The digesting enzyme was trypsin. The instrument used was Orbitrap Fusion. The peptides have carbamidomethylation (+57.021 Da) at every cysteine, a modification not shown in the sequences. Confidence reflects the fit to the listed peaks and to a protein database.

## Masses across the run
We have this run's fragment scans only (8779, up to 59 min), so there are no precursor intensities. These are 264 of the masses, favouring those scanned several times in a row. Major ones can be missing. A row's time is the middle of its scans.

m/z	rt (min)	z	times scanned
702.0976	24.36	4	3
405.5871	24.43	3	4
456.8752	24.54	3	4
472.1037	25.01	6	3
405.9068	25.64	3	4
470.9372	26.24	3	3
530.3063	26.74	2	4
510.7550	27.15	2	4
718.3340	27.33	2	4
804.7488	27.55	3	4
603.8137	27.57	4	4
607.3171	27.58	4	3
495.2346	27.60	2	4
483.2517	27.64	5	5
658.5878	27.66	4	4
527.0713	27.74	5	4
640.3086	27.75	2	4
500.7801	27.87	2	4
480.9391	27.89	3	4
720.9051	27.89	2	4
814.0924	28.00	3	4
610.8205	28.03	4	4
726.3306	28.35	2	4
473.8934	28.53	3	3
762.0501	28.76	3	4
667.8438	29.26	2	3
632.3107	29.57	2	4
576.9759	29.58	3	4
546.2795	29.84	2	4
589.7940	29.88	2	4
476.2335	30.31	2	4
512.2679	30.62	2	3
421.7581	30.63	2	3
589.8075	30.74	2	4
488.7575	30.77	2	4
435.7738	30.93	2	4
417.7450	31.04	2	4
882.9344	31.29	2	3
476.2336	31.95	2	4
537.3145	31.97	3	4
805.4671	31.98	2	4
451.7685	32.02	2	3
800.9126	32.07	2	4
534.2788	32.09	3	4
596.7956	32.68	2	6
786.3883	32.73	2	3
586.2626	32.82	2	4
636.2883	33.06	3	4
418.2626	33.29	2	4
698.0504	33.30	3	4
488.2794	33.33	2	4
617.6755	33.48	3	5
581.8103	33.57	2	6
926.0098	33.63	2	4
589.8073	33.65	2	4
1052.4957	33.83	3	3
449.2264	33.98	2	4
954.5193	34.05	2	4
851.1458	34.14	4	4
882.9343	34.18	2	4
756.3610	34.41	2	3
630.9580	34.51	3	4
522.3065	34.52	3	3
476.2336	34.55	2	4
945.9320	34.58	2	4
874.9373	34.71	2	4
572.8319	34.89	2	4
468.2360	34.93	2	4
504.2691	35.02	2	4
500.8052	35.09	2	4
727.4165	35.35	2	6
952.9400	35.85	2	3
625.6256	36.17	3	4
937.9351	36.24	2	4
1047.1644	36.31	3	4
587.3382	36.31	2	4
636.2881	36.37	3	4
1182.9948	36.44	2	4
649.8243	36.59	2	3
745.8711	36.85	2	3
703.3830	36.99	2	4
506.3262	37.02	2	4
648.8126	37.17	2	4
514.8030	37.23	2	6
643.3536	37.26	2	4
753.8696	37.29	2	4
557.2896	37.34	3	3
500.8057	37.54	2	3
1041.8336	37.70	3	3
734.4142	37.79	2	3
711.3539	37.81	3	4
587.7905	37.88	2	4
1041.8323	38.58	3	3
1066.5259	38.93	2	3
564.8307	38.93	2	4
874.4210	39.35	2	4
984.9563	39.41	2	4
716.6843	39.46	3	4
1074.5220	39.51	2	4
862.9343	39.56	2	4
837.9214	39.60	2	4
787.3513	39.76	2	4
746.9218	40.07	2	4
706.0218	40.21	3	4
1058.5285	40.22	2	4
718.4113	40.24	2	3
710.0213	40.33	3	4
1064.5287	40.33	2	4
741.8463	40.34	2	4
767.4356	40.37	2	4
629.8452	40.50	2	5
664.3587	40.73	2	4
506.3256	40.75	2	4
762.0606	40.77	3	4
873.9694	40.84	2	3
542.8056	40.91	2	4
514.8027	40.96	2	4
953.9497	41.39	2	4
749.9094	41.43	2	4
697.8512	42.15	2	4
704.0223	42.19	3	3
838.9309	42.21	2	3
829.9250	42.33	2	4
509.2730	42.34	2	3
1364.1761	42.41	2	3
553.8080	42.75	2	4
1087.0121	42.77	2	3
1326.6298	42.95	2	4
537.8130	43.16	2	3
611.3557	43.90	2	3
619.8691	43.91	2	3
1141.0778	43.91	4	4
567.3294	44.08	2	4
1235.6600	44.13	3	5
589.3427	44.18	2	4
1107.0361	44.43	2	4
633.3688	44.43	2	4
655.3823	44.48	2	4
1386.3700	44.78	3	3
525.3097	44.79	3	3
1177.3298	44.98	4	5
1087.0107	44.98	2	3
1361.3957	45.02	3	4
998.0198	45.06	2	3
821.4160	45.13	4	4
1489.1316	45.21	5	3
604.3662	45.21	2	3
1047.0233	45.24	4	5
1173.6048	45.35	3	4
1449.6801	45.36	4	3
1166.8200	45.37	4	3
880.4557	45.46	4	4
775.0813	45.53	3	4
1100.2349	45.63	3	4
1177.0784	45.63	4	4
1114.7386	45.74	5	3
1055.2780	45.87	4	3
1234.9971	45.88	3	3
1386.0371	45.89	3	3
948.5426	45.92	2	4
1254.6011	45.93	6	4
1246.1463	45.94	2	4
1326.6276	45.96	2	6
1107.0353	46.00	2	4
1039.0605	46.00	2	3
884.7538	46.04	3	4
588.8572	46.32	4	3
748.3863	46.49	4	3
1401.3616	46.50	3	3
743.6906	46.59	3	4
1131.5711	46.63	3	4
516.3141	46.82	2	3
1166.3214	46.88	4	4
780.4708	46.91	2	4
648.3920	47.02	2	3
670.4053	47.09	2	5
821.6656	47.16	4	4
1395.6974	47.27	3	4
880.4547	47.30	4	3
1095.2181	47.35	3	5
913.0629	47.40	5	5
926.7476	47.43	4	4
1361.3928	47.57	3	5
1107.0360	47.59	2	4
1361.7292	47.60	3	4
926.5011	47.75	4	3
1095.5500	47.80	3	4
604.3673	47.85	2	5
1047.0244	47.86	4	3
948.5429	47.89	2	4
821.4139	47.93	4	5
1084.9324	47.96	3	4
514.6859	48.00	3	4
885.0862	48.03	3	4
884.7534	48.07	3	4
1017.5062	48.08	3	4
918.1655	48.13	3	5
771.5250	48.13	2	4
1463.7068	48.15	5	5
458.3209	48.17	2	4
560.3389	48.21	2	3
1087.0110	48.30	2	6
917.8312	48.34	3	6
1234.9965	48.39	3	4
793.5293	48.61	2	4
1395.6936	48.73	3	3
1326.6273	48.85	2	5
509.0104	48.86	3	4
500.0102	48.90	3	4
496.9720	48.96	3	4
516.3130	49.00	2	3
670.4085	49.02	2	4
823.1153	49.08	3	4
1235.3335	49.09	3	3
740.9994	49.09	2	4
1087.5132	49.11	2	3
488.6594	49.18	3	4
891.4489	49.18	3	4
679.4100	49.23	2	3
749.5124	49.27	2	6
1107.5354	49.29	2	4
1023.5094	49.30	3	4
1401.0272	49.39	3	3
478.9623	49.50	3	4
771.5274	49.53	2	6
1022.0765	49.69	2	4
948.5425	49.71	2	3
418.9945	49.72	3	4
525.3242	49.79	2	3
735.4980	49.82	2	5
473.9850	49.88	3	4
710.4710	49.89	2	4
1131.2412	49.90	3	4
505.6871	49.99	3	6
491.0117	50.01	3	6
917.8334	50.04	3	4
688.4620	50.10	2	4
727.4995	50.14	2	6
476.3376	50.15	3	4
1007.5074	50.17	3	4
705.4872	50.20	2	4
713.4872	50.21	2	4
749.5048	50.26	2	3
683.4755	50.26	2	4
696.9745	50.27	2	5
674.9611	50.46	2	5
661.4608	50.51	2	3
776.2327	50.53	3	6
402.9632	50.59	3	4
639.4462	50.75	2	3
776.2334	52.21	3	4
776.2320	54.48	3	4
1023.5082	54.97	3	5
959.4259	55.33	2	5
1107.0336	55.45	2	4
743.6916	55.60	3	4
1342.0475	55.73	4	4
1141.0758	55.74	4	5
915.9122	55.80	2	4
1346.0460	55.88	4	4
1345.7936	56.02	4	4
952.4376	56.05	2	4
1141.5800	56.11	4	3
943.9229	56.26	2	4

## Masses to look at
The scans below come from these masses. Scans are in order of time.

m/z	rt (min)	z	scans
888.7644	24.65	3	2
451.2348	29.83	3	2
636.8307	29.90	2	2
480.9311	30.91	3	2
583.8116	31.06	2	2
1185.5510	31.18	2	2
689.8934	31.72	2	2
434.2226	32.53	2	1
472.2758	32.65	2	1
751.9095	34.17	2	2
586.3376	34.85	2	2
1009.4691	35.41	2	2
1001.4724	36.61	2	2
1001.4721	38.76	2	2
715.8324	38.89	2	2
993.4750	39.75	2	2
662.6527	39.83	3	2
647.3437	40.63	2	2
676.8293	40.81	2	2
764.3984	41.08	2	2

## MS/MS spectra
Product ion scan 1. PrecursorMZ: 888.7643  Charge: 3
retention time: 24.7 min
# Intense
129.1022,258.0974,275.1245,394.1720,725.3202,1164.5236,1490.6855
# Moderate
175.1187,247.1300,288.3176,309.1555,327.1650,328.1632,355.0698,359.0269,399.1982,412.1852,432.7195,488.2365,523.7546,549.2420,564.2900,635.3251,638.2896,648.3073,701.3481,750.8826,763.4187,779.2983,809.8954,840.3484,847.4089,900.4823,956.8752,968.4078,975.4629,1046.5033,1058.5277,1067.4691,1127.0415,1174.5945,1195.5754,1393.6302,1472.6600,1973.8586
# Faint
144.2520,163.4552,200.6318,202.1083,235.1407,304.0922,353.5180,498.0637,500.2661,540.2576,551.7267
Peak identities:
175.12 y1
638.29 y5
725.32 y6
840.35 y7
968.41 y8
1067.47 y9
1164.52 y10
1393.63 y12
1490.69 y13
809.90 y14++
1058.53 y20++
1127.04 y21++
1195.58 y22++
275.12 b2
412.19 b3
549.24 b4
648.31 b5
847.41 b8
975.46 b9
488.24 b9++
1046.50 b10
523.75 b10++
1174.59 b11
750.88 b14++
1472.66 y13-H2O
394.17 b3-H2O
247.13 a2
309.16 internal-PTQ-H2O
327.17 internal-PTQ
328.16 internal-AGAQ
Assignment: HHHHVAGAQAKPTQPVQDSGYQDR (prob. 0.99)

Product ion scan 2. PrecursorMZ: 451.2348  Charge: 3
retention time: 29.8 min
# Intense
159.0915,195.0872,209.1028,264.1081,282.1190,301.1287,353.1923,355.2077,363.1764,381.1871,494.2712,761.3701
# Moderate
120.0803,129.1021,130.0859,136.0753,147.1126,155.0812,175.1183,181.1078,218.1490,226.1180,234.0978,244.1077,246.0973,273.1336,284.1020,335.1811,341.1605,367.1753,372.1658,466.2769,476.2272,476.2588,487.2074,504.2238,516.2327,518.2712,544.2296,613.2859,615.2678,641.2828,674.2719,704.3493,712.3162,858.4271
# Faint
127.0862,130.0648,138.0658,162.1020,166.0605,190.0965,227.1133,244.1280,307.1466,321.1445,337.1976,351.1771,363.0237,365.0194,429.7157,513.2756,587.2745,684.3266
Peak identities:
147.11 y1
218.15 y2
355.21 y3
518.27 y4
704.35 y5
761.37 y6
858.43 y7
429.72 y7++
195.09 b2
282.12 b3
381.19 b4
494.27 b5
129.10 y1-H2O
130.09 y1-NH3
337.20 y3-H2O
264.11 b3-H2O
363.18 b4-H2O
476.26 b5-H2O
353.19 a4
466.28 a5
127.09 internal-PG-CO
155.08 internal-PG
181.11 internal-HA-CO
209.10 internal-HA
226.12 internal-GSV-H2O
244.11 internal-GW
244.13 internal-GSV
273.13 internal-YH-CO
301.13 internal-YH
341.16 internal-PGW
372.17 internal-YHA
487.21 internal-WYH
504.22 internal-PGWY
544.23 internal-GWYH
641.28 internal-PGWYH
712.32 internal-PGWYHA
136.08 immonium Y
159.09 immonium W
Assignment: HGSVIPGWYHAK (prob. 0.99)

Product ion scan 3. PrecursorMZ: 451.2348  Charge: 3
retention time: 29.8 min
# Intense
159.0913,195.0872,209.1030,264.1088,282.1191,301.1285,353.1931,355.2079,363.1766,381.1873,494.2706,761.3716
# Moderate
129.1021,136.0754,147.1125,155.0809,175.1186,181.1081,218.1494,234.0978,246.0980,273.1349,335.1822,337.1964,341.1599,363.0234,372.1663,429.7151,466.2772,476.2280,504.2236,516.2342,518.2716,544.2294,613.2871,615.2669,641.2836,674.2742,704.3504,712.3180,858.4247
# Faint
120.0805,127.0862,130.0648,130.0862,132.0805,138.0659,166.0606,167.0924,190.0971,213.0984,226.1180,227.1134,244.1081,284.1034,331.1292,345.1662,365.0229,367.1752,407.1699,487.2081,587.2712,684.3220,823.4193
Same precursor as scan 2 and at about the same time. The peaks in common include that scan's y1, y2, y3, y4, y5, y6, y7 and y7++.
Peak identities:
147.11 y1
218.15 y2
355.21 y3
518.27 y4
704.35 y5
761.37 y6
858.42 y7
429.72 y7++
195.09 b2
282.12 b3
381.19 b4
494.27 b5
129.10 y1-H2O
130.09 y1-NH3
337.20 y3-H2O
264.11 b3-H2O
363.18 b4-H2O
167.09 a2
353.19 a4
466.28 a5
127.09 internal-PG-CO
155.08 internal-PG
181.11 internal-HA-CO
209.10 internal-HA
244.11 internal-GW
273.13 internal-YH-CO
301.13 internal-YH
341.16 internal-PGW
372.17 internal-YHA
407.17 internal-GWY
487.21 internal-WYH
504.22 internal-PGWY
544.23 internal-GWYH
641.28 internal-PGWYH
712.32 internal-PGWYHA
136.08 immonium Y
159.09 immonium W
Assignment: HGSVIPGWYHAK (prob. 0.99)

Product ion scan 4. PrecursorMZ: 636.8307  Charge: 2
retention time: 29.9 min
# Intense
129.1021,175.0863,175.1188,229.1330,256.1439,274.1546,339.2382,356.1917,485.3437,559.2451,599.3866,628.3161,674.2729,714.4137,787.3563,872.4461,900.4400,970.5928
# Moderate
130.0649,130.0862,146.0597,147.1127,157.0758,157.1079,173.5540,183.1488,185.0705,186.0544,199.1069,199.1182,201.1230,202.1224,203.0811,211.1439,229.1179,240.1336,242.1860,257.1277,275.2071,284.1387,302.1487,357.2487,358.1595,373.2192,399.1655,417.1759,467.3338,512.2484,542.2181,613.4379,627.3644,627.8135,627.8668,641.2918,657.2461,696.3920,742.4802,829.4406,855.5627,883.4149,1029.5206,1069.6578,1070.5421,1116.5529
Peak identities:
175.12 y1
373.22 y3
599.39 y5
714.41 y6
829.44 y7
1029.52 y9
1116.55 y10
559.25 b5
674.27 b6
787.36 b7
900.44 b8
157.11 y1-H2O
356.19 y3-NH3
542.22 b5-NH3
657.25 b6-NH3
883.41 b8-NH3
872.45 a8
628.32 p-NH3++
Assignment: RSAEDDLLPTR (prob. 0.99)

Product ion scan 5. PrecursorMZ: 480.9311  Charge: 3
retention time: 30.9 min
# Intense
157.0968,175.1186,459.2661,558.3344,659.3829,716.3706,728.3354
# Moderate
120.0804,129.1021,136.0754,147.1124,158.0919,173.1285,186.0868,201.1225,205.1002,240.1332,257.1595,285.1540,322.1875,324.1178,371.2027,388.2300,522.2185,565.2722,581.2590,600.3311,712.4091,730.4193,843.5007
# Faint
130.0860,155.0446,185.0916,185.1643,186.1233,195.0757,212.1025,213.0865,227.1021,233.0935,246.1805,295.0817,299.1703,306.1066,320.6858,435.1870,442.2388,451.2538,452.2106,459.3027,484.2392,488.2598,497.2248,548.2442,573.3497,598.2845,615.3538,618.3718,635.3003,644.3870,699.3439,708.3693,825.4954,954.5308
Peak identities:
175.12 y1
388.23 y3
459.27 y4
558.33 y5
659.38 y6
730.42 y7
843.50 y8
212.10 b2
598.28 b5
158.09 y1-NH3
257.16 y2-NH3
371.20 y3-NH3
442.24 y4-NH3
712.41 y7-H2O
825.50 y8-H2O
954.53 y9-H2O
195.08 b2-NH3
324.12 b3-NH3
452.21 b4-NH3
581.26 b5-NH3
173.13 internal-TV-CO
186.09 internal-AN
201.12 internal-TV
227.10 internal-PE
285.15 internal-VAN
484.24 internal-PEKE
Assignment: NPEKELATVANVR (prob. 0.99)

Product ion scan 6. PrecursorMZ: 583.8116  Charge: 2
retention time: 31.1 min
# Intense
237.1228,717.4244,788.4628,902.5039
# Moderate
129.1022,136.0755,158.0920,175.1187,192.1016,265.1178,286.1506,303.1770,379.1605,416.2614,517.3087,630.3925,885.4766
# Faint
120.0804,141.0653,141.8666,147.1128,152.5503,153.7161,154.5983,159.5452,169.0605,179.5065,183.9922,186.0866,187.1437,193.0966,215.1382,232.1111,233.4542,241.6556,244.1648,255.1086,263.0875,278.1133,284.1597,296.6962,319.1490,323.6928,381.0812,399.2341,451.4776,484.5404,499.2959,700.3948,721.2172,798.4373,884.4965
Peak identities:
175.12 y1
303.18 y2
416.26 y3
517.31 y4
630.39 y5
717.42 y6
788.46 y7
902.50 y8
265.12 b2
379.16 b3
158.09 y1-NH3
286.15 y2-NH3
399.23 y3-NH3
499.30 y4-H2O
700.39 y6-NH3
884.50 y8-H2O
885.48 y8-NH3
237.12 a2
186.09 internal-NA
187.14 internal-IT-CO
215.14 internal-IT
278.11 internal-YN
136.08 immonium Y
Assignment: TYNASITLQR (prob. 0.99)

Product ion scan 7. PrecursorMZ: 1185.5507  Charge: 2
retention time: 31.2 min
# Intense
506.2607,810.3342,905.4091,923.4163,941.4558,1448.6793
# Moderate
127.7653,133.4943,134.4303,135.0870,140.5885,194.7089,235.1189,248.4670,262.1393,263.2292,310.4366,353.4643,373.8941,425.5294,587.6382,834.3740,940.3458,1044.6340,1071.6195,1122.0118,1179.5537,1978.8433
Peak identities:
262.14 y2
506.26 y4
941.46 y19++
810.33 b9
923.42 b10
905.41 b10-H2O
Assignment: AADGSSPHSLPNASGSGVANSPFDK (prob. 0.60)

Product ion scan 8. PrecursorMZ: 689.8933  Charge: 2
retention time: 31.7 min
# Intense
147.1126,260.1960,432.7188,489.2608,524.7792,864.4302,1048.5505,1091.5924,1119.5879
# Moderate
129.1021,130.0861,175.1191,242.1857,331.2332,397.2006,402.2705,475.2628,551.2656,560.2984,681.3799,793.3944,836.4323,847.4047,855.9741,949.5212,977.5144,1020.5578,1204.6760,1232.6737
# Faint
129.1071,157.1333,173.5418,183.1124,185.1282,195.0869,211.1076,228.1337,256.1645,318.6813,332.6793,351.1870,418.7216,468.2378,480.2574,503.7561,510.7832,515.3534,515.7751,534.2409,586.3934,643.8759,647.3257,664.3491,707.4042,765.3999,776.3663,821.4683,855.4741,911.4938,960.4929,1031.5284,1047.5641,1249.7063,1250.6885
Peak identities:
147.11 y1
260.20 y2
331.23 y3
402.27 y4
515.35 y5
586.39 y6
195.09 b2
351.19 b3
551.27 b5
664.35 b6
332.68 b6++
793.39 b7
397.20 b7++
864.43 b8
432.72 b8++
977.51 b9
489.26 b9++
1048.55 b10
524.78 b10++
1119.59 b11
560.30 b11++
1232.67 b12
129.10 y1-H2O
130.09 y1-NH3
242.19 y2-H2O
534.24 b5-NH3
647.33 b6-NH3
776.37 b7-NH3
847.40 b8-NH3
960.49 b9-NH3
480.26 b9-H2O++
1031.53 b10-NH3
515.78 b10-H2O++
765.40 a7
836.43 a8
949.52 a9
1020.56 a10
1091.59 a11
1204.68 a12
681.38 p-NH3++
157.13 internal-AL-CO
185.13 internal-AL
256.16 internal-ALA
Assignment: HGRAEIEALAALK (prob. 0.99)

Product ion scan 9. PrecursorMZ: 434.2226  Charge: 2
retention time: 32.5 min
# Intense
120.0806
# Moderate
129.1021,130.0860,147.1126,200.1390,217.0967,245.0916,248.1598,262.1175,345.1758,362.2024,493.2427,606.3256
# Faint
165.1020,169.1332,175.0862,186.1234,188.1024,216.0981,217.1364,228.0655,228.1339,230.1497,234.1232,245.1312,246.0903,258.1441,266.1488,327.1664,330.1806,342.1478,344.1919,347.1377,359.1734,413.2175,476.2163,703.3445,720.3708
Peak identities:
147.11 y1
248.16 y2
362.20 y3
493.24 y4
606.33 y5
720.37 y6
262.12 b2
129.10 y1-H2O
130.09 y1-NH3
230.15 y2-H2O
344.19 y3-H2O
345.18 y3-NH3
476.22 y4-NH3
703.34 y6-NH3
245.09 b2-NH3
234.12 a2
188.10 internal-NT-CO
200.14 internal-NL-CO
216.10 internal-NT
217.14 internal-LM-CO
228.13 internal-NL
245.13 internal-LM
246.09 internal-MN
347.14 internal-MNT
359.17 internal-NLM
120.08 immonium F
Assignment: FNLMNTK (prob. 0.99)

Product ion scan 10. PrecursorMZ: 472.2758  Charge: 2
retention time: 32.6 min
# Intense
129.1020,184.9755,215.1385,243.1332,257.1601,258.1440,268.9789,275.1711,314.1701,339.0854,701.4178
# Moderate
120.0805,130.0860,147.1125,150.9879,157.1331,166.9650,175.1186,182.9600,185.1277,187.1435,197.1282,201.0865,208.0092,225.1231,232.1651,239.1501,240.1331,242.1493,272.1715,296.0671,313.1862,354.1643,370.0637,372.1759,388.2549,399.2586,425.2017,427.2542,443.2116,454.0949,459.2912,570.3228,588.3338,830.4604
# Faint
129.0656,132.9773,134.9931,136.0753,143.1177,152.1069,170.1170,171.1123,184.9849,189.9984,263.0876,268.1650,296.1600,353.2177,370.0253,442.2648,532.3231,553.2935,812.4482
Peak identities:
147.11 y1
275.17 y2
388.25 y3
459.29 y4
588.33 y5
701.42 y6
830.46 y7
243.13 b2
129.10 y1-H2O
130.09 y1-NH3
257.16 y2-H2O
258.14 y2-NH3
442.26 y4-NH3
570.32 y5-H2O
812.45 y7-H2O
225.12 b2-H2O
215.14 a2
157.13 internal-AI-CO
185.13 internal-AI
201.09 internal-EA
242.15 internal-IQ
296.16 internal-LEA-H2O
313.19 internal-AIQ
314.17 internal-LEA
354.16 internal-ELE-H2O
372.18 internal-ELE
427.25 internal-LEAI
443.21 internal-ELEA
Assignment: LELEAIQK (prob. 0.99)

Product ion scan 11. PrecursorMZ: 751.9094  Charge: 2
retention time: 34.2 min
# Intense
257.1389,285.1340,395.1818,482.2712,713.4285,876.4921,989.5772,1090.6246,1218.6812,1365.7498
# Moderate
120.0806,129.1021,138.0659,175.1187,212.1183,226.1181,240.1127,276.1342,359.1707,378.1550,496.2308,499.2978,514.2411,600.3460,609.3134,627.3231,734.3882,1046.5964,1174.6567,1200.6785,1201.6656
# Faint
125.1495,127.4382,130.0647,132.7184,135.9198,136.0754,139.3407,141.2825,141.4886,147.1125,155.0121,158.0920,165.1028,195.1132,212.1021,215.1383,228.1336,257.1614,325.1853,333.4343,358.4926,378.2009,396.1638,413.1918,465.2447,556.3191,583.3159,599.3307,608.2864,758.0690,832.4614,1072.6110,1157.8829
Peak identities:
175.12 y1
499.30 y4
600.35 y5
713.43 y6
876.49 y7
989.58 y8
1090.62 y9
1218.68 y10
1365.75 y11
285.13 b2
413.19 b3
514.24 b4
627.32 b5
158.09 y1-NH3
257.16 y2-NH3
482.27 y4-NH3
583.32 y5-NH3
1072.61 y9-H2O
1200.68 y10-H2O
1201.67 y10-NH3
395.18 b3-H2O
396.16 b3-NH3
496.23 b4-H2O
609.31 b5-H2O
257.14 a2
599.33 a5
215.14 internal-TI
226.12 internal-PQ
228.13 internal-QV
276.13 internal-FQ
325.19 internal-PQV
378.20 internal-TIY
120.08 immonium F
136.08 immonium Y
Assignment: HFQTIYLTPQVR (prob. 0.99)

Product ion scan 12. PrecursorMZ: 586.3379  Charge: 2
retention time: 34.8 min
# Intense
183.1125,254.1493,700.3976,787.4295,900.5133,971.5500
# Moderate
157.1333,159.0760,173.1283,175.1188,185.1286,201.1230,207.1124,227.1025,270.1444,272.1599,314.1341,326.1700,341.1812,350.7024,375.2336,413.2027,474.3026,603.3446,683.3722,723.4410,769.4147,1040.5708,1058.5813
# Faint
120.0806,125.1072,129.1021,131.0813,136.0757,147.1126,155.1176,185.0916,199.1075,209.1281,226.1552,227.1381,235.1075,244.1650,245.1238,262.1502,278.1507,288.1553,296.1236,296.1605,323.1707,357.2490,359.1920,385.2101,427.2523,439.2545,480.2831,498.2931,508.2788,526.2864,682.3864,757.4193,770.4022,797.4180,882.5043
Peak identities:
175.12 y1
262.15 y2
375.23 y3
474.30 y4
603.34 y5
700.40 y6
350.70 y6++
787.43 y7
900.51 y8
971.55 y9
1058.58 y10
201.12 b2
272.16 b3
245.12 y2-NH3
682.39 y6-H2O
683.37 y6-NH3
769.41 y7-H2O
770.40 y7-NH3
385.21 y7-H2O++
882.50 y8-H2O
1040.57 y10-H2O
183.11 b2-H2O
254.15 b3-H2O
173.13 a2
244.17 a3
131.08 internal-SA-CO
157.13 internal-AL-CO
159.08 internal-SA
185.09 internal-SP
185.13 internal-AL
199.11 internal-PE-CO
227.10 internal-PE
296.12 internal-SPE-H2O
314.13 internal-SPE
326.17 internal-PEV
359.19 internal-SALS
413.20 internal-SPEV
439.25 internal-PEVI
526.29 internal-PEVIS
Assignment: LSALSPEVISR (prob. 0.99)

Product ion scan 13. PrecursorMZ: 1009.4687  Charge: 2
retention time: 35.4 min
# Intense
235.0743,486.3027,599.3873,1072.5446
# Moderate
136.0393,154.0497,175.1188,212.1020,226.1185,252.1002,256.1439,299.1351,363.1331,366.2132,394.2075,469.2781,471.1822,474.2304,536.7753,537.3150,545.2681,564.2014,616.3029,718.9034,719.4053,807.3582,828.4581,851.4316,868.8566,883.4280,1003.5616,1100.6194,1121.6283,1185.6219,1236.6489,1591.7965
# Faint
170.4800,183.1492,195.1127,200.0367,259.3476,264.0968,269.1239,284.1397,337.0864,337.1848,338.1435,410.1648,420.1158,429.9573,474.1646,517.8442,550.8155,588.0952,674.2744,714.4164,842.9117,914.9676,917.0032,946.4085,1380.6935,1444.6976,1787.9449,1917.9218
Peak identities:
175.12 y1
486.30 y4
599.39 y5
714.42 y6
828.46 y7
1072.54 y9
536.78 y9++
1185.62 y10
1444.70 y13
235.07 b2
363.13 b3
469.28 y4-NH3
1121.63 y10-CH4SO
1236.65 y11-CH4SO
1591.80 y15-CH4SO
883.43 y16-H2O++
299.14 b3-CH4SO
212.10 internal-PN
226.12 internal-QP
269.12 internal-PNG
471.18 internal-PNGSD
474.16 internal-PM[Oxidation]ND
Assignment: SM[Oxidation]QPNGSDLPM[Oxidation]NDIPTLR (prob. 0.99)

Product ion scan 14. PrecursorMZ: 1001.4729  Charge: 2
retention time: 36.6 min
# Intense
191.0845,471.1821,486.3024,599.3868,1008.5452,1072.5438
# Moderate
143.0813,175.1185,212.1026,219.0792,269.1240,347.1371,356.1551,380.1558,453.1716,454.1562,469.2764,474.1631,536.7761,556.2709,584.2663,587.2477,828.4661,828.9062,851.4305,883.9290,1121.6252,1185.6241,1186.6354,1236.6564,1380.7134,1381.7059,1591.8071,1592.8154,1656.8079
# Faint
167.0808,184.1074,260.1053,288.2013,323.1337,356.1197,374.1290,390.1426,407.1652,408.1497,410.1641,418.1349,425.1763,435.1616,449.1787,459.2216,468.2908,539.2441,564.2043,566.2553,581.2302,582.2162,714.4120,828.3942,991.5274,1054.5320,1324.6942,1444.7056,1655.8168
Relative to scan 13, this peptide measures about 15.99 Da lighter. Recurring here: scan 13's y1, y4, y5, y6, y9, y9++, y10 and y13. Moved by the same mass: that scan's b2 to 219.08, b3 to 347.14.
Peak identities:
175.12 y1
288.20 y2
486.30 y4
599.39 y5
714.41 y6
1072.54 y9
536.78 y9++
1185.62 y10
1444.71 y13
219.08 b2
347.14 b3
468.29 y4-H2O
469.28 y4-NH3
1008.55 y9-CH4SO
1054.53 y9-H2O
1121.63 y10-CH4SO
1236.66 y11-CH4SO
1380.71 y13-CH4SO
1591.81 y15-CH4SO
191.08 a2
184.11 internal-PN-CO
212.10 internal-PN
260.11 internal-MQ
269.12 internal-PNG
356.16 internal-PNGS
374.13 internal-NGSD
471.18 internal-PNGSD
474.16 internal-PM[Oxidation]ND
584.27 internal-PNGSDL
587.25 internal-PM[Oxidation]NDI
1186.64 y10 M+1
1381.71 y13-CH4SO M+1
1592.82 y15-CH4SO M+1
Assignment: SMQPNGSDLPM[Oxidation]NDIPTLR (prob. 0.99)

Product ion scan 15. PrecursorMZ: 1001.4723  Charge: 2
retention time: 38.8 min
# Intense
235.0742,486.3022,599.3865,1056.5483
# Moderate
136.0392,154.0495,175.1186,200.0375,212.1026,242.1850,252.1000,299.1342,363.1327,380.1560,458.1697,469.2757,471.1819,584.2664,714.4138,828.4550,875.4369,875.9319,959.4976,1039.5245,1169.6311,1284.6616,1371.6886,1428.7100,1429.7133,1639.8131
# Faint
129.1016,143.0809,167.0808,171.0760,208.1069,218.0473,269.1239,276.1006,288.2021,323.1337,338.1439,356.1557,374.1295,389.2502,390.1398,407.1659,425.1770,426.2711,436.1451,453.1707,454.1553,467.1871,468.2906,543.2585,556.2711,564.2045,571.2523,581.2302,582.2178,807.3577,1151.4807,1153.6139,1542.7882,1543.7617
Same precursor as scan 14, but 2 min later. A modification may sit on another residue here, which would move the fragments between the two sites. Recurring here: scan 14's y1, y2, y4, y5 and y6.
Peak identities:
175.12 y1
288.20 y2
389.25 y3
486.30 y4
599.39 y5
714.41 y6
828.46 y7
959.50 y8
1056.55 y9
1169.63 y10
1284.66 y11
1371.69 y12
1428.71 y13
1639.81 y15
235.07 b2
363.13 b3
468.29 y4-H2O
469.28 y4-NH3
1039.52 y9-NH3
875.44 y16-H2O++
875.93 y16-NH3++
171.08 b2-CH4SO
299.13 b3-CH4SO
212.10 internal-PN
269.12 internal-PNG
276.10 internal-M[Oxidation]Q
356.16 internal-PNGS
374.13 internal-NGSD
458.17 internal-PMND
471.18 internal-PNGSD
571.25 internal-PMNDI
584.27 internal-PNGSDL
1429.71 y13 M+1
Assignment: SM[Oxidation]QPNGSDLPMNDIPTLR (prob. 0.99)

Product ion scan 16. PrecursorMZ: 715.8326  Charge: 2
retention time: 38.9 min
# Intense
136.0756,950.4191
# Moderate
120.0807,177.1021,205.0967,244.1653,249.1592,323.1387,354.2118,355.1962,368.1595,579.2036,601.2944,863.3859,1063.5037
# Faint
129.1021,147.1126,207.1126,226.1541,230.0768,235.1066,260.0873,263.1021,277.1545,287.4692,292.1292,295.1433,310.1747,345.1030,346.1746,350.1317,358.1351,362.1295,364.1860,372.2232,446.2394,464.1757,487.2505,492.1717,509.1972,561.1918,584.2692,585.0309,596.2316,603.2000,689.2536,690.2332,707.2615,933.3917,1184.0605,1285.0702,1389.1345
Peak identities:
147.11 y1
244.17 y2
372.22 y3
487.25 y4
601.29 y5
863.39 y7
950.42 y8
1063.50 y9
205.10 b2
368.16 b3
129.10 y1-H2O
226.15 y2-H2O
354.21 y3-H2O
355.20 y3-NH3
584.27 y5-NH3
933.39 y8-NH3
177.10 a2
207.11 internal-SF-CO
230.08 internal-DN
235.11 internal-SF
249.16 internal-YI-CO
263.10 internal-FD
277.15 internal-YI
345.10 internal-DND
346.17 internal-YIS-H2O
350.13 internal-SFD
358.14 internal-NDQ
364.19 internal-YIS
464.18 internal-SFDN
492.17 internal-FDND
120.08 immonium F
136.08 immonium Y
Assignment: GFYISFDNDQPK (prob. 0.99)

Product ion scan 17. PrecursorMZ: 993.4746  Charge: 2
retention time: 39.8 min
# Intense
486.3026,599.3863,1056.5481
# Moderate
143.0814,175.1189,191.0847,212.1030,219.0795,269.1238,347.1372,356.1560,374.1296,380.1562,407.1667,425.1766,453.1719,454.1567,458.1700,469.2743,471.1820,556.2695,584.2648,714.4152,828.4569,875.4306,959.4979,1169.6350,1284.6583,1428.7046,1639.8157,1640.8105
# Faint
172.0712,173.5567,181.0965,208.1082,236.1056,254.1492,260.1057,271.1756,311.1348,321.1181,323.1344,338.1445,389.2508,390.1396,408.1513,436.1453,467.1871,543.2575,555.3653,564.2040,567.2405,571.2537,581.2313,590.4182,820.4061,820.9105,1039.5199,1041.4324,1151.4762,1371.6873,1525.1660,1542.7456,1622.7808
Compared with scan 15, this peptide measures about 16.00 Da lighter. Recurring here: scan 15's y7, y8, y9, y10, y11, y12, y13 and y15. Shifted by that mass: that scan's b2 to 219.08, b3 to 347.14.
Peak identities:
175.12 y1
389.25 y3
486.30 y4
599.39 y5
714.42 y6
828.46 y7
959.50 y8
1056.55 y9
1169.64 y10
1284.66 y11
1371.69 y12
1428.70 y13
1542.75 y14
1639.82 y15
820.41 y15++
219.08 b2
347.14 b3
271.18 y2-NH3
469.27 y4-NH3
1039.52 y9-NH3
1622.78 y15-NH3
875.43 y16-H2O++
191.08 a2
172.07 internal-NG
212.10 internal-PN
260.11 internal-MQ
269.12 internal-PNG
356.16 internal-PNGS
374.13 internal-NGSD
458.17 internal-PMND
471.18 internal-PNGSD
571.25 internal-PMNDI
584.26 internal-PNGSDL
1640.81 y15 M+1
Assignment: SMQPNGSDLPMNDIPTLR (prob. 0.99)

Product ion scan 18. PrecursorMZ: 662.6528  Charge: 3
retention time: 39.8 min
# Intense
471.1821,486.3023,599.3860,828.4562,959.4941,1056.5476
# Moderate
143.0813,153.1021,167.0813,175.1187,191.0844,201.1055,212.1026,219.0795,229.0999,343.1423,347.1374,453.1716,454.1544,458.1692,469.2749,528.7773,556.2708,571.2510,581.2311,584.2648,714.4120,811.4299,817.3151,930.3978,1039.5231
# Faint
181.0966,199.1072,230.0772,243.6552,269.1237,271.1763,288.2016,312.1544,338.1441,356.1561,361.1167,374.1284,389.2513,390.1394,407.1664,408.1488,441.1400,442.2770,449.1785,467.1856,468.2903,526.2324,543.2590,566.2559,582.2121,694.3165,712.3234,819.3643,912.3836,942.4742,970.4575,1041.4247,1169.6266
Same neutral mass as scan 17, at another charge and at about the same time. Shared peaks include that scan's y3, y4, y5, y6, y7, y8, y9 and y10.
Peak identities:
175.12 y1
288.20 y2
389.25 y3
486.30 y4
243.66 y4++
599.39 y5
714.41 y6
828.46 y7
959.49 y8
1056.55 y9
528.78 y9++
1169.63 y10
219.08 b2
347.14 b3
817.32 b8
930.40 b9
271.18 y2-NH3
468.29 y4-H2O
469.27 y4-NH3
811.43 y7-NH3
942.47 y8-NH3
1039.52 y9-NH3
912.38 b9-H2O
191.08 a2
181.10 internal-PT-H2O
199.11 internal-PT
201.11 internal-PM-CO
212.10 internal-PN
229.10 internal-PM
230.08 internal-ND
269.12 internal-PNG
343.14 internal-PMN
356.16 internal-PNGS
361.12 internal-MND
374.13 internal-NGSD
458.17 internal-PMND
471.18 internal-PNGSD
571.25 internal-PMNDI
584.26 internal-PNGSDL
Assignment: SMQPNGSDLPMNDIPTLR (prob. 0.99)

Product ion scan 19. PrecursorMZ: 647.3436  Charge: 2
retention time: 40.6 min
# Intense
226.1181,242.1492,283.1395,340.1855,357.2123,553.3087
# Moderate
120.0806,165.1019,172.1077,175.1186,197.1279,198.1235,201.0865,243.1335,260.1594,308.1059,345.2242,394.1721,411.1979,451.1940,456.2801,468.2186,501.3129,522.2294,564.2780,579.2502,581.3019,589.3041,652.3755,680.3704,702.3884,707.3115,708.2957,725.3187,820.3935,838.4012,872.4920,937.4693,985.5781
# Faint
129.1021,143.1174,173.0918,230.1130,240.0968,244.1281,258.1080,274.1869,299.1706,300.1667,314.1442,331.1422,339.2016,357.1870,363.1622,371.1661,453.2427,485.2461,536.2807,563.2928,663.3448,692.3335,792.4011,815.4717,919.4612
Peak identities:
260.16 y2
357.21 y3
456.28 y4
258.11 b2
725.32 b7
838.40 b8
937.47 b9
242.15 y2-H2O
243.13 y2-NH3
339.20 y3-H2O
340.19 y3-NH3
240.10 b2-H2O
394.17 b4-H2O
522.23 b5-H2O
707.31 b7-H2O
708.30 b7-NH3
820.39 b8-H2O
919.46 b9-H2O
230.11 a2
283.14 internal-PGQ
299.17 internal-QGI
314.14 internal-GQQ
371.17 internal-GQQG
411.20 internal-PGQQ
468.22 internal-PGQQG
581.30 internal-PGQQGI
Assignment: QEPGQQGIVPQL (prob. 0.90)

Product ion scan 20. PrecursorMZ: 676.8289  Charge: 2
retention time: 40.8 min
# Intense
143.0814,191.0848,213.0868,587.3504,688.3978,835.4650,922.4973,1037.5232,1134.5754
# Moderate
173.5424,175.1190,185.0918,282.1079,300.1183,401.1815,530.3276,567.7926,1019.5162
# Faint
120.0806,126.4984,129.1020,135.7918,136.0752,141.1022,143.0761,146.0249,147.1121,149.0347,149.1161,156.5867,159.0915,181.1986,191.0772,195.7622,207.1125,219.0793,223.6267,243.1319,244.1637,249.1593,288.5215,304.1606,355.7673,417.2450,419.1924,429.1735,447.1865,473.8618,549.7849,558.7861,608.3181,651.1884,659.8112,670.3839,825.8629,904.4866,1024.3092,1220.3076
Peak identities:
175.12 y1
304.16 y2
417.25 y3
530.33 y4
587.35 y5
688.40 y6
835.47 y7
922.50 y8
1037.52 y9
1134.58 y10
567.79 y10++
219.08 b2
670.38 y6-H2O
904.49 y8-H2O
1019.52 y9-H2O
558.79 y10-H2O++
191.08 a2
185.09 internal-PD-CO
213.09 internal-PD
243.13 internal-LE
282.11 internal-PDS-H2O
300.12 internal-PDS
447.19 internal-PDSF
120.08 immonium F
Assignment: SMPDSFTGLLER (prob. 0.99)

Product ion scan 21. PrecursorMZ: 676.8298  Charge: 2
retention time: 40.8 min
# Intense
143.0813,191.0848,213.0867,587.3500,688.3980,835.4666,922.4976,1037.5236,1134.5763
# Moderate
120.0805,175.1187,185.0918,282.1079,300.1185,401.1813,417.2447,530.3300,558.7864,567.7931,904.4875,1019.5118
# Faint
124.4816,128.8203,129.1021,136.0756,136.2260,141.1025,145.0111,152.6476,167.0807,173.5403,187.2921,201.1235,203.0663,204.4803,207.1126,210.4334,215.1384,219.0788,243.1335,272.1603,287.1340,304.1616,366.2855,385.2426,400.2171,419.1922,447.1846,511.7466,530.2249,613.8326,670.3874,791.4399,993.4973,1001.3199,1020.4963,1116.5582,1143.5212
The same precursor as scan 20 and at about the same time. Shared peaks include scan 20's y4, y5, y6, y7, y8, y9, y10 and y10++.
Peak identities:
175.12 y1
304.16 y2
417.24 y3
530.33 y4
587.35 y5
688.40 y6
835.47 y7
922.50 y8
1037.52 y9
1134.58 y10
567.79 y10++
219.08 b2
287.13 y2-NH3
400.22 y3-NH3
670.39 y6-H2O
904.49 y8-H2O
1019.51 y9-H2O
1020.50 y9-NH3
1116.56 y10-H2O
558.79 y10-H2O++
191.08 a2
185.09 internal-PD-CO
203.07 internal-DS
213.09 internal-PD
215.14 internal-LE-CO
243.13 internal-LE
272.16 internal-TGL
282.11 internal-PDS-H2O
300.12 internal-PDS
385.24 internal-TGLL
447.18 internal-PDSF
120.08 immonium F
Assignment: SMPDSFTGLLER (prob. 0.99)

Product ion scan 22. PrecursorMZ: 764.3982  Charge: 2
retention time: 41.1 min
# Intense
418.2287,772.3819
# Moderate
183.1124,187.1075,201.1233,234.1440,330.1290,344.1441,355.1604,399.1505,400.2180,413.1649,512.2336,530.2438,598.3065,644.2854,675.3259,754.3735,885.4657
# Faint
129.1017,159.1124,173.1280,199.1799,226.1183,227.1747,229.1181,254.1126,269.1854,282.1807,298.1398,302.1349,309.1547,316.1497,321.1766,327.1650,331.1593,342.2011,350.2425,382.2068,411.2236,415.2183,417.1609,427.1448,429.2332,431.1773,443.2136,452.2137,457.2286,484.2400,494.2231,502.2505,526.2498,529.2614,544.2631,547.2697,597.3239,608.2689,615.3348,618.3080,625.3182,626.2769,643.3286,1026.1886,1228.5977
Peak identities:
234.14 y2
321.18 y3
418.23 y4
547.27 y5
618.31 y6
675.33 y7
772.38 y8
885.47 y9
1228.60 y12
201.12 b2
415.22 b4
530.24 b5
643.33 b6
129.10 y1-H2O
400.22 y4-H2O
529.26 y5-H2O
754.37 y8-H2O
183.11 b2-H2O
282.18 b3-H2O
512.23 b5-H2O
625.32 b6-H2O
173.13 a2
502.25 a5
615.33 a6
159.11 internal-SV-CO
187.11 internal-SV
199.18 internal-LI-CO
226.12 internal-PGA
227.17 internal-LI
229.12 internal-DL
298.14 internal-AEP
302.13 internal-SVD
330.13 internal-VDD
342.20 internal-DLI
344.14 internal-DDL
355.16 internal-PGAE
417.16 internal-SVDD
443.21 internal-VDDL
452.21 internal-PGAEP
457.23 internal-DDLI
Assignment: LSVDDLIPGAEPSSK (prob. 0.99)

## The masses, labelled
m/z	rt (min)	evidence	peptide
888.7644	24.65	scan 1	HHHHVAGAQAKPTQPVQDSGYQDR
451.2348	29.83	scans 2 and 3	HGSVIPGWYHAK
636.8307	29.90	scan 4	RSAEDDLLPTR
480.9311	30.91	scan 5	NPEKELATVANVR
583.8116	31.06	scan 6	TYNASITLQR
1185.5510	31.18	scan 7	AADGSSPHSLPNASGSGVANSPFDK (uncertain)
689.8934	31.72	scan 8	HGRAEIEALAALK
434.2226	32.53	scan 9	FNLMNTK
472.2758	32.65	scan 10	LELEAIQK
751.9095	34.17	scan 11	HFQTIYLTPQVR
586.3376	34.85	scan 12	LSALSPEVISR
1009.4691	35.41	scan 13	SM[Oxidation]QPNGSDLPM[Oxidation]NDIPTLR
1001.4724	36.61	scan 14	SMQPNGSDLPM[Oxidation]NDIPTLR
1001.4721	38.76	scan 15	SM[Oxidation]QPNGSDLPMNDIPTLR
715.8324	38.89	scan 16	GFYISFDNDQPK
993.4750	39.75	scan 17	SMQPNGSDLPMNDIPTLR
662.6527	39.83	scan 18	SMQPNGSDLPMNDIPTLR
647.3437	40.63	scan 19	QEPGQQGIVPQL
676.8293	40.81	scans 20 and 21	SMPDSFTGLLER
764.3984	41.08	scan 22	LSVDDLIPGAEPSSK